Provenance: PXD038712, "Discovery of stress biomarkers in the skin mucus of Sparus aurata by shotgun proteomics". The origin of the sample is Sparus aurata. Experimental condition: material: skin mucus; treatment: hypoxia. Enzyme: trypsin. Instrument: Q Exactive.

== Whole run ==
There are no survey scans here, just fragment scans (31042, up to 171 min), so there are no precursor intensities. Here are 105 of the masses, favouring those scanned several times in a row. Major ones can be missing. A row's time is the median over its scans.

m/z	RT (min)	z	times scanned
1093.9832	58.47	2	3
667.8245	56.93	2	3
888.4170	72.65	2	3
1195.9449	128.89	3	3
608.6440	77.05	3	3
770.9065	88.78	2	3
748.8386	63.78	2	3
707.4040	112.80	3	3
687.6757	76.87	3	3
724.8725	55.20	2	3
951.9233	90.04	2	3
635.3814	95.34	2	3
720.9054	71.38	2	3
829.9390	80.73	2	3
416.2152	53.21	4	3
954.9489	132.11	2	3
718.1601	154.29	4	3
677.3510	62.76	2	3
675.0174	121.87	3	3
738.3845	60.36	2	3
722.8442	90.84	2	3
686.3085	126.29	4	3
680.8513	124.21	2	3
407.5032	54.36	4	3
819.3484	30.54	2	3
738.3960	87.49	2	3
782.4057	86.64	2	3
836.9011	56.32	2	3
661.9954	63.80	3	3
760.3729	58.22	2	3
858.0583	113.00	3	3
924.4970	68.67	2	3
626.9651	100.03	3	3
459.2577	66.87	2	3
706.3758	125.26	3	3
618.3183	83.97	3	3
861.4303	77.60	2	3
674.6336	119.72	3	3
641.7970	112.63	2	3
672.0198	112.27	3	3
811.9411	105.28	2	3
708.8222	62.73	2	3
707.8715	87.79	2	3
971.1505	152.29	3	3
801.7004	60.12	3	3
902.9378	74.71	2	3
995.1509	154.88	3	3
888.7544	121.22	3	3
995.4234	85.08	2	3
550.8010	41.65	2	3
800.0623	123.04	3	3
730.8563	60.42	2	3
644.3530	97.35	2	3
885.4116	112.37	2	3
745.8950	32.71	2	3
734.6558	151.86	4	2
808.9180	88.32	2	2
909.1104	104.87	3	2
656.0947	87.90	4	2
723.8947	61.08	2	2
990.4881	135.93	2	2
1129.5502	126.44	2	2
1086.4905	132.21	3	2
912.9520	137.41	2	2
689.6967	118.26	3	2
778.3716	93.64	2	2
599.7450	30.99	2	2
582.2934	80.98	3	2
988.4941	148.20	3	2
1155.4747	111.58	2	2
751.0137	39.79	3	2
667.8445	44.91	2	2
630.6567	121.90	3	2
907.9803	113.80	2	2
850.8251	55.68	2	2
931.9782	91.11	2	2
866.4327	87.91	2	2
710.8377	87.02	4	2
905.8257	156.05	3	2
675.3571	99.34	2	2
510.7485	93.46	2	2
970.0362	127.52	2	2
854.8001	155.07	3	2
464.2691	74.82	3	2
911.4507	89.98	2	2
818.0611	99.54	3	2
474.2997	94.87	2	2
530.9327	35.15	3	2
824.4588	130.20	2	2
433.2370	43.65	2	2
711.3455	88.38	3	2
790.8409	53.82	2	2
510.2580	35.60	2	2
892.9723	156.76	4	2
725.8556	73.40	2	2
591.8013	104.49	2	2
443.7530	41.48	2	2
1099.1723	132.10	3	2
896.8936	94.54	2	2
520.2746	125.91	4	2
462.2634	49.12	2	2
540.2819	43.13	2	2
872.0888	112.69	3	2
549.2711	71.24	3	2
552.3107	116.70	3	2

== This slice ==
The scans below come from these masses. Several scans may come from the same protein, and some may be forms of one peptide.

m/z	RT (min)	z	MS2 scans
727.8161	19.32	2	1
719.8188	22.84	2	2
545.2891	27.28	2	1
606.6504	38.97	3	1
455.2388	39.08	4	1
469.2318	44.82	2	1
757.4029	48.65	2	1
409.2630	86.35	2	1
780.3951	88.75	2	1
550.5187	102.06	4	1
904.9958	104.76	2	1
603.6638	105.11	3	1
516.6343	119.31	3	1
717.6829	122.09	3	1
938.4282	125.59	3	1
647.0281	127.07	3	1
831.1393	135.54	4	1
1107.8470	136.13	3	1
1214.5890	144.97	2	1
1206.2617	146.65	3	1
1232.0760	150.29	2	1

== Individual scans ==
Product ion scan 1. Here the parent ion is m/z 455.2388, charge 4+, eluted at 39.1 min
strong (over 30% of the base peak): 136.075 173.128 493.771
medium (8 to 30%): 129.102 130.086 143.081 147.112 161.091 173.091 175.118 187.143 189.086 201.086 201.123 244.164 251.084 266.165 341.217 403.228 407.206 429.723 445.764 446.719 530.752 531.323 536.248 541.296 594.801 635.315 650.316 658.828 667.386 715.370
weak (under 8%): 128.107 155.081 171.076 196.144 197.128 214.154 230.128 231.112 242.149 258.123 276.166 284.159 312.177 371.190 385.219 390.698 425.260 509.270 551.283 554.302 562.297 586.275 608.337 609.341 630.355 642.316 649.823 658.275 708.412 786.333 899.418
Annotated peaks:
147.11	y1 +K
531.32	y4 +LRD
266.17	y4++
493.77	y8++
551.28	y9++ +D
594.80	y10++ +S
658.83	y11++ +Q
715.37	y12++ +L
201.12	b2 +SL
129.10	y1-H2O
130.09	y1-NH3
649.82	y11-H2O++
650.32	y11-NH3++
371.19	b4-H2O
173.13	a2
161.09	internal ST-CO
171.08	internal ST-H2O
189.09	internal ST
214.15	internal LQ-CO
242.15	internal LQ
385.22	internal DLR
Candidate peptides:
#1 SLSTLQSDSRPDLRDK, confident
From: Ecm29 proteasome adaptor and scaffold (ECPAS, A0A671YKB3)

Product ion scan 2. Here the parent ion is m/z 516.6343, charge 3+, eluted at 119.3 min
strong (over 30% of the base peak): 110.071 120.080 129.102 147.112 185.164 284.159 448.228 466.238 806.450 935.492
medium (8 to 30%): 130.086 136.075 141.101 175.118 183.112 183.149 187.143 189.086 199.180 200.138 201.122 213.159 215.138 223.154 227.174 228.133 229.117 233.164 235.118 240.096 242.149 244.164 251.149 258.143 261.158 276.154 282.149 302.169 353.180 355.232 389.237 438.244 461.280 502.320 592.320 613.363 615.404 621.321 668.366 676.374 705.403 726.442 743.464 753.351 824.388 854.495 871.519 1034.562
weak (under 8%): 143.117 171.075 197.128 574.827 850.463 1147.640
Annotated peaks:
175.12	y1 +R
461.28	y4 +TGK
592.32	y5 +M
705.40	y6 +L
806.45	y7 +T
935.49	y8 +E
1034.56	y9 +V
1147.64	y10 +L
668.37	y12++ +ST
213.16	b2 +LV
185.16	a2
284.16	internal STL-H2O
302.17	internal STL
Candidate peptides:
#1 LVSTLVETLMTGKR, confident
From: Ecm29 proteasome adaptor and scaffold (ECPAS, A0A671YKB3)
Probable co-eluting peptide: HLGSAPLQQLLLEK, charge 3, m/z 516.30; its peaks: y1 147.11, b2 251.15, y2 276.15, y3 389.24, b5 466.24, y4 502.32, y5 615.40, b7 676.37, y6 743.46, y7 871.52

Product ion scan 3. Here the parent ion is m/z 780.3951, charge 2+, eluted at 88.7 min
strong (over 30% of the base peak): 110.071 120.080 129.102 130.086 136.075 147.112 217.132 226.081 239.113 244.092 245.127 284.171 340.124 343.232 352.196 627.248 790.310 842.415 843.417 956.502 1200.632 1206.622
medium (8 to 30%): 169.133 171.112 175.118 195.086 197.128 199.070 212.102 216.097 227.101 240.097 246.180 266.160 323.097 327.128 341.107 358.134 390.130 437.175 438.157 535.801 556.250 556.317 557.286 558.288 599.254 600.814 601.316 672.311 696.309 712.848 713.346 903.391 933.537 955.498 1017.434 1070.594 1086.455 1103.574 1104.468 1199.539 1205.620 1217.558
Annotated peaks:
147.11	y1 +K
246.18	y2 +V
343.23	y3 +P
933.54	y8
1070.59	y9 +H
535.80	y9++
240.10	b2 +[Gln->pyro-Glu]-QQ
327.13	b3 +S
627.25	b5 +YH
790.31	b6 +Y
903.39	b7 +L
1017.43	b8 +N
1104.47	b9 +S
1217.56	b10 +L
129.10	y1-H2O
130.09	y1-NH3
1086.46	b9-H2O
1199.54	b10-H2O
212.10	a2
599.25	a5
110.07	H immonium
136.08	Y immonium
Candidate peptides:
#1 [Gln->pyro-Glu]-QQSYHYLNSLPVK, confident
From: NPC intracellular cholesterol transporter 2 (NPC2, A0A671U8U5)

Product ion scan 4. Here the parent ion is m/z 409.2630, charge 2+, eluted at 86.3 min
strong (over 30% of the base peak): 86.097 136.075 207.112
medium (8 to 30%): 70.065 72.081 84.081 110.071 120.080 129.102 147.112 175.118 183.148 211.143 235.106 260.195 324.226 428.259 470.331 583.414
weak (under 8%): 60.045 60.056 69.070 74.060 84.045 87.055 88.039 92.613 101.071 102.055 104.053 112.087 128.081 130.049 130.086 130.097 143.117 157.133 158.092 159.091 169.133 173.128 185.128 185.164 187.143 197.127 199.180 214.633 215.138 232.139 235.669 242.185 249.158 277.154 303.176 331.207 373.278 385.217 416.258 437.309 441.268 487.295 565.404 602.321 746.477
Annotated peaks:
147.11	y1 +K
260.20	y2 +L
373.28	y3 +L
470.33	y4 +P
235.67	y4++
583.41	y5 +L
746.48	y6 +Y
235.11	b2 +AY
129.10	y1-H2O
130.09	y1-NH3
242.19	y2-H2O
207.11	a2
183.15	internal LP-CO
211.14	internal LP
249.16	internal YL-CO
277.15	internal YL
324.23	internal LPL
437.31	internal LPLL
70.07	P immonium
84.08	K-NH3 immonium
86.10	L/I immonium
136.08	Y immonium
Candidate peptides:
#1 AYLPLLK, confident
From: Si:dkey-12e7.4 (LOC115587188, A0A671VSH9)

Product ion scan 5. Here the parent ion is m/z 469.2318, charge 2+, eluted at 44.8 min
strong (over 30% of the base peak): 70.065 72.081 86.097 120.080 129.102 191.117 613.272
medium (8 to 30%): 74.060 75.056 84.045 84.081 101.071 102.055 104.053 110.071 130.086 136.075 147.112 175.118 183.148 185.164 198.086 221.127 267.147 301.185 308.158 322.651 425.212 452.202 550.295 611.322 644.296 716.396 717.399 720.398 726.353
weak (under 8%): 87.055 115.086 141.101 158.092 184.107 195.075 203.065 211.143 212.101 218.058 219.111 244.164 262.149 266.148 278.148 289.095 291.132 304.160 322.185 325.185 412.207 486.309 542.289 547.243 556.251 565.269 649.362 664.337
Annotated peaks:
175.12	y1 +R
262.15	y2 +S
425.21	y3 +Y
556.25	y4 +M
613.27	y5 +G
726.35	y6 +L
412.21	y7++ +P
212.10	b2 +NP
325.19	b3 +L
158.09	y1-NH3
195.08	b2-NH3
308.16	b3-NH3
87.06	a1
184.11	a2
70.07	P immonium
86.10	L/I immonium
104.05	M immonium
136.08	Y immonium
Candidate peptides:
#1 NPLGMYSR, confident
From: Arachidonate lipoxygenase 3 (A0A671X3Q8)

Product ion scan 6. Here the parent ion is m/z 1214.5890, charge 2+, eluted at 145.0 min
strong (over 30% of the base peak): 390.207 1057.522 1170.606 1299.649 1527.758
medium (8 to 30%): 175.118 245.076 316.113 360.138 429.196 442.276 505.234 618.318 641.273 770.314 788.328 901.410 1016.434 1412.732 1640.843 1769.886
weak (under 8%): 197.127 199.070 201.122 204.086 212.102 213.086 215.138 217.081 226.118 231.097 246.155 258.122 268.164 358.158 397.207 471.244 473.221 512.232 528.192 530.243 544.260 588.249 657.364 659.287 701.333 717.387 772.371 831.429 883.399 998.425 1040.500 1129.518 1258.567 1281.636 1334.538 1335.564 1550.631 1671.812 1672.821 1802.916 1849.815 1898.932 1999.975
Annotated peaks:
175.12	y1 +R
246.16	y2 +A
390.21	y4 +GS
505.23	y5 +D
618.32	y6 +I
717.39	y7 +V
831.43	y8 +N
1057.52	y10 +PE
1170.61	y11 +L
1299.65	y12 +E
1412.73	y13 +I
1527.76	y14 +D
1640.84	y15 +I
1769.89	y16 +E
1898.93	y17 +E
1999.98	y18 +T
245.08	b2 +DE
316.11	b3 +A
429.20	b4 +L
530.24	b5 +T
659.29	b6 +E
788.33	b7 +E
901.41	b8 +I
1016.43	b9 +D
1129.52	b10 +I
1258.57	b11 +E
1040.50	y10-NH3
1281.64	y12-H2O
512.23	b5-H2O
641.27	b6-H2O
770.31	b7-H2O
883.40	b8-H2O
998.43	b9-H2O
217.08	a2
197.13	internal LT-H2O
213.09	internal TE-H2O
215.14	internal LT
231.10	internal TE
358.16	internal EID
360.14	internal TEE
471.24	internal EIDI
473.22	internal LTEE
Candidate peptides:
#1 DEALTEEIDIELPENVIDGSAR, confident
From: Uncharacterized protein (LOC115568978, A0A671UC62)

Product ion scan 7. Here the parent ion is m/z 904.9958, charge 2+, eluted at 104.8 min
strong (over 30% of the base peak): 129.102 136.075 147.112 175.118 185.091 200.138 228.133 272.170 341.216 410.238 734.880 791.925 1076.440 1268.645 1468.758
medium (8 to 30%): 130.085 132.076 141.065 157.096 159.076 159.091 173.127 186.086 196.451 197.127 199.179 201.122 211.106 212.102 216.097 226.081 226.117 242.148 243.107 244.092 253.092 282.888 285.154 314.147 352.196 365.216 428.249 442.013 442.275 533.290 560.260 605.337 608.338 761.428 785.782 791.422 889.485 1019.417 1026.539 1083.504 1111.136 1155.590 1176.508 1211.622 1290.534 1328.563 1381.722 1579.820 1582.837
Annotated peaks:
175.12	y1 +R
272.17	y2 +P
442.28	y4 +GL
605.34	y5 +Y
761.43	y7 +GV
889.49	y8 +Q
1026.54	y9 +H
1211.62	y11 +GQ
1268.65	y12 +G
1381.72	y13 +I
1468.76	y14 +S
734.88	y14++
791.42	y15++ +I
228.13	b2 +NL
341.22	b3 +I
428.25	b4 +S
211.11	b2-NH3
410.24	b4-H2O
200.14	a2
129.10	internal GV-CO
157.10	internal GV
173.13	internal IS-CO
186.09	internal GQ
201.12	internal IS
243.11	internal GGQ
285.15	internal QGV
136.08	Y immonium
791.93	y15++ isotope
Candidate peptides:
#1 NLISIGGQHQGVYGLPR, confident
From: Palmitoyl-protein thioesterase 1 (PPT1, A0A671U3Z8)

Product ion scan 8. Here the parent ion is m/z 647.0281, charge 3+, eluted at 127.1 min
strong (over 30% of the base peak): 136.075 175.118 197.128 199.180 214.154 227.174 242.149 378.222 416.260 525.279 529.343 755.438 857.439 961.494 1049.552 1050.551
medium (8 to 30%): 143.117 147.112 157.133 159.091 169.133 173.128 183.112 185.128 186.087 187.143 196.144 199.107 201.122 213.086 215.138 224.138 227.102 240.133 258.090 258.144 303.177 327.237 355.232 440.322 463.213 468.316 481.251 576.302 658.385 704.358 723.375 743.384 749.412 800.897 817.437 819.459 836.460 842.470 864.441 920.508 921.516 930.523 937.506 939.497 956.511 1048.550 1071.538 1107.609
Annotated peaks: -
Candidate peptides: unidentified

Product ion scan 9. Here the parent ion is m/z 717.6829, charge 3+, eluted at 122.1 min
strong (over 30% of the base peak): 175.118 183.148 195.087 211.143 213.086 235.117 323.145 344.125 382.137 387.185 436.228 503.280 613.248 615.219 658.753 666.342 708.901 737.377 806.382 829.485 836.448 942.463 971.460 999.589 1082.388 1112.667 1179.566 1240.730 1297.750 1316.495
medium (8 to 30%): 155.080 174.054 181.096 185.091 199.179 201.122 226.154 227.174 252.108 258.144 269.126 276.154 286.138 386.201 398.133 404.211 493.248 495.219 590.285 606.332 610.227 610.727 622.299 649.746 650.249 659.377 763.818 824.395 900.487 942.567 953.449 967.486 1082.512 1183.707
Annotated peaks:
276.15	y2 +EK
404.21	y3 +Q
503.28	y4 +V
666.34	y5 +Y
737.38	y6 +A
836.45	y7 +V
967.49	y8 +M
1082.51	y9 +D
1179.57	y10 +P
590.29	y10++
824.40	b8
971.46	b9 +F
258.14	y2-H2O
386.20	y3-H2O
387.19	y3-NH3
622.30	b6-H2O
806.38	b8-H2O
953.45	b9-H2O
344.13	internal PDM
Candidate peptides:
#1 EGPKPMPSFPDMVAYVQEK with an M+1 precursor, confident
From: Ecm29 proteasome adaptor and scaffold (ECPAS, A0A671YKB3)

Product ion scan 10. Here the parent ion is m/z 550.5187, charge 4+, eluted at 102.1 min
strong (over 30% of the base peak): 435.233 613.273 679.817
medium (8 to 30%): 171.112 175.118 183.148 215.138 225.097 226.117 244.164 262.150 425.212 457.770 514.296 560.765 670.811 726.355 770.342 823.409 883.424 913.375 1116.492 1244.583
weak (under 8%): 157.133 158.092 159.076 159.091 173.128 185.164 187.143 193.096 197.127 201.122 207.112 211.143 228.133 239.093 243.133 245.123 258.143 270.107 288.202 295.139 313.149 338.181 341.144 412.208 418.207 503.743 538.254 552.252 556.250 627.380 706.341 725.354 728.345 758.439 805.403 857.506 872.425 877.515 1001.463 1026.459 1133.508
Against scan 5, the neutral mass is about 1261.60 Da heavier. The peaks in common include that scan's y1, y2, y3, y4, y5, y6 and y7++.
Annotated peaks:
175.12	y1 +R
262.15	y2 +S
425.21	y3 +Y
556.25	y4 +M
613.27	y5 +G
726.36	y6 +L
823.41	y7 +P
412.21	y7++
158.09	y1-NH3
245.12	y2-NH3
805.40	y7-H2O
270.11	b3-H2O
341.14	b4-H2O
725.35	b7-H2O
872.43	b8-H2O
1001.46	b9-H2O
1116.49	b10-H2O
1244.58	b11-H2O
679.82	b12-H2O++
728.35	b13-H2O++
159.08	a2
171.11	internal LG
183.15	internal PL-CO
211.14	internal PL
Candidate peptides:
#1 EGTALRDFEDKNPLGMYSR, probable
From: Arachidonate lipoxygenase 3 (A0A671X3Q8)

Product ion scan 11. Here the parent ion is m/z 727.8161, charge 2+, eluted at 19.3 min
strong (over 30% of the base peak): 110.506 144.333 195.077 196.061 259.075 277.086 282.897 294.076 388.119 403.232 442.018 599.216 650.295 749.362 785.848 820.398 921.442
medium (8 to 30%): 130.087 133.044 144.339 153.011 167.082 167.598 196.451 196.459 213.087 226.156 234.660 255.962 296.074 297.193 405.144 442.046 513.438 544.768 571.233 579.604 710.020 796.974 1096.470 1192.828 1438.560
Annotated peaks:
403.23	y4
650.30	y6 +SC[Carbamidomethyl]
749.36	y7 +V
820.40	y8 +A
921.44	y9 +T
277.09	b2 +EM[Oxidation]
130.09	y1-NH3
213.09	b2-CH4SO
259.08	b2-H2O
388.12	b3-H2O
571.23	b5-CH4SO
405.14	internal M[Oxidation]EQ
133.04	C(cam) immonium
Candidate peptides:
#1 EM[Oxidation]EQTAVSC[Carbamidomethyl]GQAK, confident
From: IkappaB kinase (IKBKB, A0A671YHB7)

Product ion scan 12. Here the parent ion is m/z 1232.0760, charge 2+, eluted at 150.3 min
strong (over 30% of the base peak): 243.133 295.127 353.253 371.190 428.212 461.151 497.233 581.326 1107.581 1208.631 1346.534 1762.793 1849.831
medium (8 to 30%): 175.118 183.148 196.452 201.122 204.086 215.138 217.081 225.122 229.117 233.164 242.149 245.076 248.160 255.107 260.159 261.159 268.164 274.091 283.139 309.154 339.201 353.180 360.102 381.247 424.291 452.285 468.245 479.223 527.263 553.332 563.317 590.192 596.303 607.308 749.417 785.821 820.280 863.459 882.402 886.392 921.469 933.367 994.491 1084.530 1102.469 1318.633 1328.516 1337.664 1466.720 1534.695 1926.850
Annotated peaks:
295.13	y2 +FE
268.16	b3 +LGP
381.25	b4 +I
452.29	b5 +A
581.33	b6 +E
749.42	b8 +PA
863.46	b9 +N
563.32	b6-H2O
353.25	a4
424.29	a5
553.33	a6
Candidate peptides:
#1 LGPIAEPANM[Oxidation]LTEETDEDLLFE, probable
From: V-type proton ATPase subunit D (ATP6V1D, A0A671UAG9)

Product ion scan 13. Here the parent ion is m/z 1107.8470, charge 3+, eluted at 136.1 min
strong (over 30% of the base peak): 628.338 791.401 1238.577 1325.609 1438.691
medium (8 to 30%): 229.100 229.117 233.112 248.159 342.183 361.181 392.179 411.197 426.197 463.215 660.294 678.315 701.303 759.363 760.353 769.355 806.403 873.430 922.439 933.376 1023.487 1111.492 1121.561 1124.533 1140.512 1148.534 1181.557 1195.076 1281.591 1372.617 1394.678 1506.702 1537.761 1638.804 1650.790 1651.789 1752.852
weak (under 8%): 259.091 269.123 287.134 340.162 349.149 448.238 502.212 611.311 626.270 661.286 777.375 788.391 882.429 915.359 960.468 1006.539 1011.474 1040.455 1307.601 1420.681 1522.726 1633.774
Annotated peaks:
248.16	y2 +TK
448.24	y4 +AE
1006.54	y9
1121.56	y10 +D
1281.59	y11 +C[Carbamidomethyl]
1394.68	y12 +L
1522.73	y13 +Q
1650.79	y14 +Q
1195.08	y22++
229.10	b2 +PM
342.18	b3 +L
502.21	b4 +C[Carbamidomethyl]
933.38	b9
1633.77	y14-NH3
873.43	y15-H2O++
915.36	b9-H2O
1651.79	y14 isotope
Candidate peptides:
#1 PMLC[Carbamidomethyl]GGTSEPAAADAEIQQLC[Carbamidomethyl]DTVKTEAETK, probable
From: Cystatin-B (LOC115570104, A0A671WCN9)

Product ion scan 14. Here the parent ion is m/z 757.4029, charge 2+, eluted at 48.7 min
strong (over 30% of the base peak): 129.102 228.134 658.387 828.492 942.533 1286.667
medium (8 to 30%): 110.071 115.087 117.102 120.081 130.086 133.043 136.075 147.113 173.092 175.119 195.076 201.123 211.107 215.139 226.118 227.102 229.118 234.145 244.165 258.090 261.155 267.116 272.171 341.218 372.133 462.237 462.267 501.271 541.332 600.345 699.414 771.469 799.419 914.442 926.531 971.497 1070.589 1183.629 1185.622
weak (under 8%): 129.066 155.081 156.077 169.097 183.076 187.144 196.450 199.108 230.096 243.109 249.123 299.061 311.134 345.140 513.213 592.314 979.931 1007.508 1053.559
Annotated peaks:
175.12	y1 +R
462.27	y4 +STV
658.39	y6 +PV
771.47	y7 +L
828.49	y8 +G
942.53	y9 +N
1070.59	y10 +Q
1185.62	y11 +D
1286.67	y12 +T
228.13	b2 +VQ
1053.56	y10-NH3
211.11	b2-NH3
345.14	internal QTD
Candidate peptides:
#1 VQTDQNGLPVSTVR, confident
From: Cyclin-dependent kinase 4 (CDK4, A0A671Y8P4)

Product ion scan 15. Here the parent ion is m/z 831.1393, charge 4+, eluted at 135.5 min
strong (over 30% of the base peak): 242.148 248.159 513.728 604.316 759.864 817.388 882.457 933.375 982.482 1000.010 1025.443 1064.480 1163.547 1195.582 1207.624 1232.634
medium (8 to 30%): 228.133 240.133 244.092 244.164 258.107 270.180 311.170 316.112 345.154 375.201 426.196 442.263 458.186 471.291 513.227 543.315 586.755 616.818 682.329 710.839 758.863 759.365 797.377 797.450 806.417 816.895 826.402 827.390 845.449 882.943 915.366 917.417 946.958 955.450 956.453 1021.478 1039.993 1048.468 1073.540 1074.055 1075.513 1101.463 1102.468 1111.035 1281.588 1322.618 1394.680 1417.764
The same neutral mass as scan 13, in a different charge state. The peaks in common include that scan's b9, y2, y11 and y12.
Annotated peaks:
248.16	y2 +TK
806.42	y7
1281.59	y11
1394.68	y12 +L
882.46	y15++ +IQQ
946.96	y16++ +E
982.48	y17++ +A
1039.99	y18++ +D
1075.51	y19++ +A
1111.04	y20++ +A
933.38	b9
1101.46	b11 +PA
1322.62	b25++
816.90	y14-H2O++
817.39	y14-NH3++
915.37	b9-H2O
240.13	internal PAA
258.11	internal AAD
311.17	internal PAAA
316.11	internal DAE
426.20	internal PAAAD
1102.47	b11 isotope
Candidate peptides:
#1 PMLC[Carbamidomethyl]GGTSEPAAADAEIQQLC[Carbamidomethyl]DTVKTEAETK, probable
From: Cystatin-B (LOC115570104, A0A671WCN9)

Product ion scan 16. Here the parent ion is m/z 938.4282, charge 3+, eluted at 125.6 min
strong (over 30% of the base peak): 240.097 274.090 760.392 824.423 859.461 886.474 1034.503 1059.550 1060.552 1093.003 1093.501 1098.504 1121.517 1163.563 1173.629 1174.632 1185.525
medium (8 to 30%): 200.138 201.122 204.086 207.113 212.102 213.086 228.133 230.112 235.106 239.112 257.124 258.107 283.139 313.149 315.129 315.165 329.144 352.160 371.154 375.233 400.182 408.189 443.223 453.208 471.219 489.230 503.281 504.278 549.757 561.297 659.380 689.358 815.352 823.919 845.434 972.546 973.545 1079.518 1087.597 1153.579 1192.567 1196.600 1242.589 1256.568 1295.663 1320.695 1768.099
Annotated peaks:
503.28	y4
886.47	y7 +HFV
1093.00	y20++
1121.52	y21++ +G
315.17	b3 +SVQ
443.22	b4 +Q
1093.50	y20++ isotope
Candidate peptides:
#1 SVQQEGPGGSEGQEEEDAIHFVENIK, possible
From: Nucleoporin NUP42 (si:dkey-24l11.2, A0A671XMA9), if the peptide is right

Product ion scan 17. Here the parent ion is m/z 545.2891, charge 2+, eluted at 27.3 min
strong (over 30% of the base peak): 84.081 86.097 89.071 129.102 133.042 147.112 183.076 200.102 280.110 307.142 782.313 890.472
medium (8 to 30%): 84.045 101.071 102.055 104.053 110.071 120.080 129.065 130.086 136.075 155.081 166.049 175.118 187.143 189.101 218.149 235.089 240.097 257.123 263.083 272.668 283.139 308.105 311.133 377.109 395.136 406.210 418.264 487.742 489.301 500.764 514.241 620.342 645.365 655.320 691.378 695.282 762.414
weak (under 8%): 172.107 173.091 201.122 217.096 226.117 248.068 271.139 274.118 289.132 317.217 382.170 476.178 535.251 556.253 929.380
Annotated peaks:
147.11	y1 +K
218.15	y2 +A
317.22	y3 +V
418.26	y4 +T
489.30	y5 +A
620.34	y6 +M
691.38	y7 +A
762.41	y8 +A
890.47	y10 +GA
200.10	b2 +AQ
257.12	b3 +G
129.10	y1-H2O
130.09	y1-NH3
201.12	y2-NH3
500.76	y11-H2O++
183.08	b2-NH3
240.10	b3-NH3
311.13	b4-NH3
382.17	b5-NH3
172.11	a2
271.14	internal GAAA
84.05	Q-NH3 immonium
84.08	K-NH3 immonium
101.07	Q immonium
104.05	M immonium
Candidate peptides:
#1 AQGAAAMATVAK, confident
From: Ecm29 proteasome adaptor and scaffold (ECPAS, A0A671YKB3)
Probable co-eluting peptide: C[Carbamidomethyl]FSC[Carbamidomethyl]EVC[Carbamidomethyl]K, charge 2, m/z 545.21; its peaks: y2 307.14, b2 308.11, b3 395.14, y3 406.21, y4 535.25, y5 695.28, y6 782.31, y7 929.38

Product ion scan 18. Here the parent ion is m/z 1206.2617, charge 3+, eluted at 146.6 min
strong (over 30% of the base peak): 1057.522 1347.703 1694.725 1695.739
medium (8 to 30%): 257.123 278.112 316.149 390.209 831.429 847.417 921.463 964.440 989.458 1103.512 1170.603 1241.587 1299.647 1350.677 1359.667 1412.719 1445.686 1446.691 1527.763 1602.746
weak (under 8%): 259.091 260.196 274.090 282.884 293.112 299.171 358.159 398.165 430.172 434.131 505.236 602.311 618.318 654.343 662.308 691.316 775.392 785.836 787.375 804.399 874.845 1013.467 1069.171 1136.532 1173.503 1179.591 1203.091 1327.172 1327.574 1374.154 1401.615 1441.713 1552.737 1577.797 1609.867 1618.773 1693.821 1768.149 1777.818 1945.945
Compared with scan 6, this peptide measures about 1188.60 Da heavier. The peaks in common include scan 6's y5, y6, y8, y10, y11, y12, y13 and y14.
Annotated peaks:
390.21	y4
505.24	y5 +D
618.32	y6 +I
831.43	y8 +NV
1057.52	y10 +PE
1170.60	y11 +L
1299.65	y12 +E
1412.72	y13 +I
1527.76	y14 +D
1327.17	y24++
278.11	b2 +NY
691.32	b5 +NWL
804.40	b6 +L
964.44	b7 +C[Carbamidomethyl]
787.38	b6-NH3
358.16	internal EID
654.34	internal PKDEAL
Candidate peptides:
#1 NYNWLLC[Carbamidomethyl]PKDEALTEEIDIELPENVIDGSAR, probable
From: Uncharacterized protein (LOC115568978, A0A671UC62)

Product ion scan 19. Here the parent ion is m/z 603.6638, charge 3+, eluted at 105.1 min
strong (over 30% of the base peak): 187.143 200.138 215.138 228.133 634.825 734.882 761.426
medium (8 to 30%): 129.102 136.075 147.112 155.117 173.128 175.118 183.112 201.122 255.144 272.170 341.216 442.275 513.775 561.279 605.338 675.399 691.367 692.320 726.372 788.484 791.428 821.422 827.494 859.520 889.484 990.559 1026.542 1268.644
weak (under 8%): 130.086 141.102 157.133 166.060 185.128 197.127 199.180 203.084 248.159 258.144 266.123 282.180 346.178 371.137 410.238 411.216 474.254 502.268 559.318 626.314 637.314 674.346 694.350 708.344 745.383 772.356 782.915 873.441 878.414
The same neutral mass as scan 7, in a different charge state and at about the same time. Shared peaks include scan 7's y4, y5, y7, y8, y9, y12, y14++ and y15++.
Annotated peaks:
175.12	y1 +R
272.17	y2 +P
442.28	y4 +GL
605.34	y5 +Y
761.43	y7 +GV
889.48	y8 +Q
1026.54	y9 +H
513.78	y9++
1268.64	y12 +GGQ
634.83	y12++
691.37	y13++ +I
734.88	y14++ +S
791.43	y15++ +I
228.13	b2 +NL
341.22	b3 +I
255.14	y2-NH3
626.31	y12-NH3++
726.37	y14-NH3++
782.92	y15-NH3++
410.24	b4-H2O
200.14	a2
173.13	internal IS-CO
183.11	internal IS-H2O
201.12	internal IS
258.14	internal SIG
266.12	internal QH
136.08	Y immonium
Candidate peptides:
#1 NLISIGGQHQGVYGLPR, confident
From: Palmitoyl-protein thioesterase 1 (PPT1, A0A671U3Z8)

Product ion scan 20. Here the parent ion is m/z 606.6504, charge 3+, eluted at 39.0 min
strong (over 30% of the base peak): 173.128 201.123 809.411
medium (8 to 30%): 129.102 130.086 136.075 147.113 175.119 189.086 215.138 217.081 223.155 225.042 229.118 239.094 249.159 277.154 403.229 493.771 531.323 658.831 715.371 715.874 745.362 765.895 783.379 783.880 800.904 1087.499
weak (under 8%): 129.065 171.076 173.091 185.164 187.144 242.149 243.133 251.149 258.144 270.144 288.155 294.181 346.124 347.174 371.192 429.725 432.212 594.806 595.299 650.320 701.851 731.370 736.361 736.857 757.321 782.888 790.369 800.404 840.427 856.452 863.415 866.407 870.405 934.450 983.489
The same neutral mass as scan 1, at another charge and at about the same time. The peaks in common include scan 1's b2, y1, y4, y8++, y10++, y11++ and y12++.
Annotated peaks:
147.11	y1 +K
531.32	y4 +LRD
493.77	y8++
594.81	y10++ +SD
658.83	y11++ +Q
715.37	y12++ +L
765.90	y13++ +T
809.41	y14++ +S
201.12	b2 +SL
288.16	b3 +S
129.10	y1-H2O
130.09	y1-NH3
650.32	y11-NH3++
800.40	y14-H2O++
800.90	y14-NH3++
270.14	b3-H2O
371.19	b4-H2O
173.13	a2
171.08	internal ST-H2O
187.14	internal TL-CO
189.09	internal ST
215.14	internal TL
229.12	internal DL
242.15	internal LQ
715.87	y12++ isotope
Candidate peptides:
#1 SLSTLQSDSRPDLRDK, confident
From: Ecm29 proteasome adaptor and scaffold (ECPAS, A0A671YKB3)

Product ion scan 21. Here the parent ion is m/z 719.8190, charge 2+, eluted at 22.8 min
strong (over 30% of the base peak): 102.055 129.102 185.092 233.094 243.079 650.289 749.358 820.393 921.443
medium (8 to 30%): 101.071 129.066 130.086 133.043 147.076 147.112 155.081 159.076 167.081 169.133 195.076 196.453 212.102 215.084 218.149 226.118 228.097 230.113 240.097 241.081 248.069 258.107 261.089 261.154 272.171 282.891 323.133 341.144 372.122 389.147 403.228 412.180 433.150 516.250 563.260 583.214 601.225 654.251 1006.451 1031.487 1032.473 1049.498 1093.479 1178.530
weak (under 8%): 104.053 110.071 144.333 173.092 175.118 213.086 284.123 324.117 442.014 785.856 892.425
Against scan 11, this peptide measures about 15.99 Da lighter. Recurring here: that scan's y4, y6, y7, y8 and y9. Shifted by that mass: that scan's b2 to 261.09.
Annotated peaks:
147.11	y1 +K
218.15	y2 +A
403.23	y4 +GQ
563.26	y5 +C[Carbamidomethyl]
650.29	y6 +S
749.36	y7 +V
820.39	y8 +A
921.44	y9 +T
1049.50	y10 +Q
261.09	b2 +EM
129.10	y1-H2O
130.09	y1-NH3
1031.49	y10-H2O
1032.47	y10-NH3
516.25	y10-H2O++
243.08	b2-H2O
372.12	b3-H2O
601.23	b5-H2O
102.06	a1
233.09	a2
155.08	internal TA-H2O
173.09	internal TA
212.10	internal QT-H2O
230.11	internal QT
240.10	internal EQ-H2O
248.07	internal SC[Carbamidomethyl]
258.11	internal EQ
389.15	internal MEQ
433.15	internal SC[Carbamidomethyl]GQ
101.07	Q immonium
104.05	M immonium
133.04	C(cam) immonium
Candidate peptides:
#1 EMEQTAVSC[Carbamidomethyl]GQAK, confident
From: IkappaB kinase (IKBKB, A0A671YHB7)

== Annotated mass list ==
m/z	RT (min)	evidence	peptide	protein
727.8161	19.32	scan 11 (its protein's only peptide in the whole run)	EM[Oxidation]EQTAVSC[Carbamidomethyl]GQAK	IKBKB (rests on one peptide)
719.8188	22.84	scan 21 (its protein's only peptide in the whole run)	EMEQTAVSC[Carbamidomethyl]GQAK	IKBKB (rests on one peptide)
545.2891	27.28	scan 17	AQGAAAMATVAK	ECPAS
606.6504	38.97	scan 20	SLSTLQSDSRPDLRDK	ECPAS
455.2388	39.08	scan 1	SLSTLQSDSRPDLRDK	ECPAS
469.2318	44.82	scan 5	NPLGMYSR	Arachidonate lipoxygenase 3 (A0A671X3Q8)
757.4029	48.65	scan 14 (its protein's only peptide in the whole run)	VQTDQNGLPVSTVR	CDK4 (rests on one peptide)
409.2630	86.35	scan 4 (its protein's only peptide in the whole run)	AYLPLLK	Si:dkey-12e7.4 (A0A671VSH9) (rests on one peptide)
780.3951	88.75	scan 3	[Gln->pyro-Glu]-QQSYHYLNSLPVK	NPC2
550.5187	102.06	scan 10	EGTALRDFEDKNPLGMYSR	Arachidonate lipoxygenase 3 (A0A671X3Q8)
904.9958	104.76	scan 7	NLISIGGQHQGVYGLPR	PPT1
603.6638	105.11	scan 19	NLISIGGQHQGVYGLPR	PPT1
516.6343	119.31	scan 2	LVSTLVETLMTGKR	ECPAS
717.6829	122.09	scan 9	EGPKPMPSFPDMVAYVQEK with an M+1 precursor	ECPAS
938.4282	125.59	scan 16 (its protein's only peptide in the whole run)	SVQQEGPGGSEGQEEEDAIHFVENIK (uncertain)	si:dkey-24l11.2, if the peptide is right (rests on one peptide)
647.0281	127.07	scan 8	unknown	-
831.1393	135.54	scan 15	PMLC[Carbamidomethyl]GGTSEPAAADAEIQQLC[Carbamidomethyl]DTVKTEAETK	Cystatin-B (A0A671WCN9)
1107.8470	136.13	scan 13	PMLC[Carbamidomethyl]GGTSEPAAADAEIQQLC[Carbamidomethyl]DTVKTEAETK	Cystatin-B (A0A671WCN9)
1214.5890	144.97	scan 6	DEALTEEIDIELPENVIDGSAR	Uncharacterized protein (A0A671UC62)
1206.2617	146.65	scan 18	NYNWLLC[Carbamidomethyl]PKDEALTEEIDIELPENVIDGSAR	Uncharacterized protein (A0A671UC62)
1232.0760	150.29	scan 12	LGPIAEPANM[Oxidation]LTEETDEDLLFE	ATP6V1D

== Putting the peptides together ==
- Scans 1, 2, 9, 17 and 20: 4 peptides of Ecm29 proteasome adaptor and scaffold (ECPAS, A0A671YKB3). These scans cover residues 544-562, 1020-1033, 1542-1553 and 1820-1835 of its 1847 residues.
- Scans 5 and 10: 2 peptides of Arachidonate lipoxygenase 3 (A0A671X3Q8). These scans cover residues 108-126 of its 633 residues.
- Scans 6 and 18: 2 peptides of Uncharacterized protein (LOC115568978, A0A671UC62). These scans cover residues 883-913 of its 1398 residues.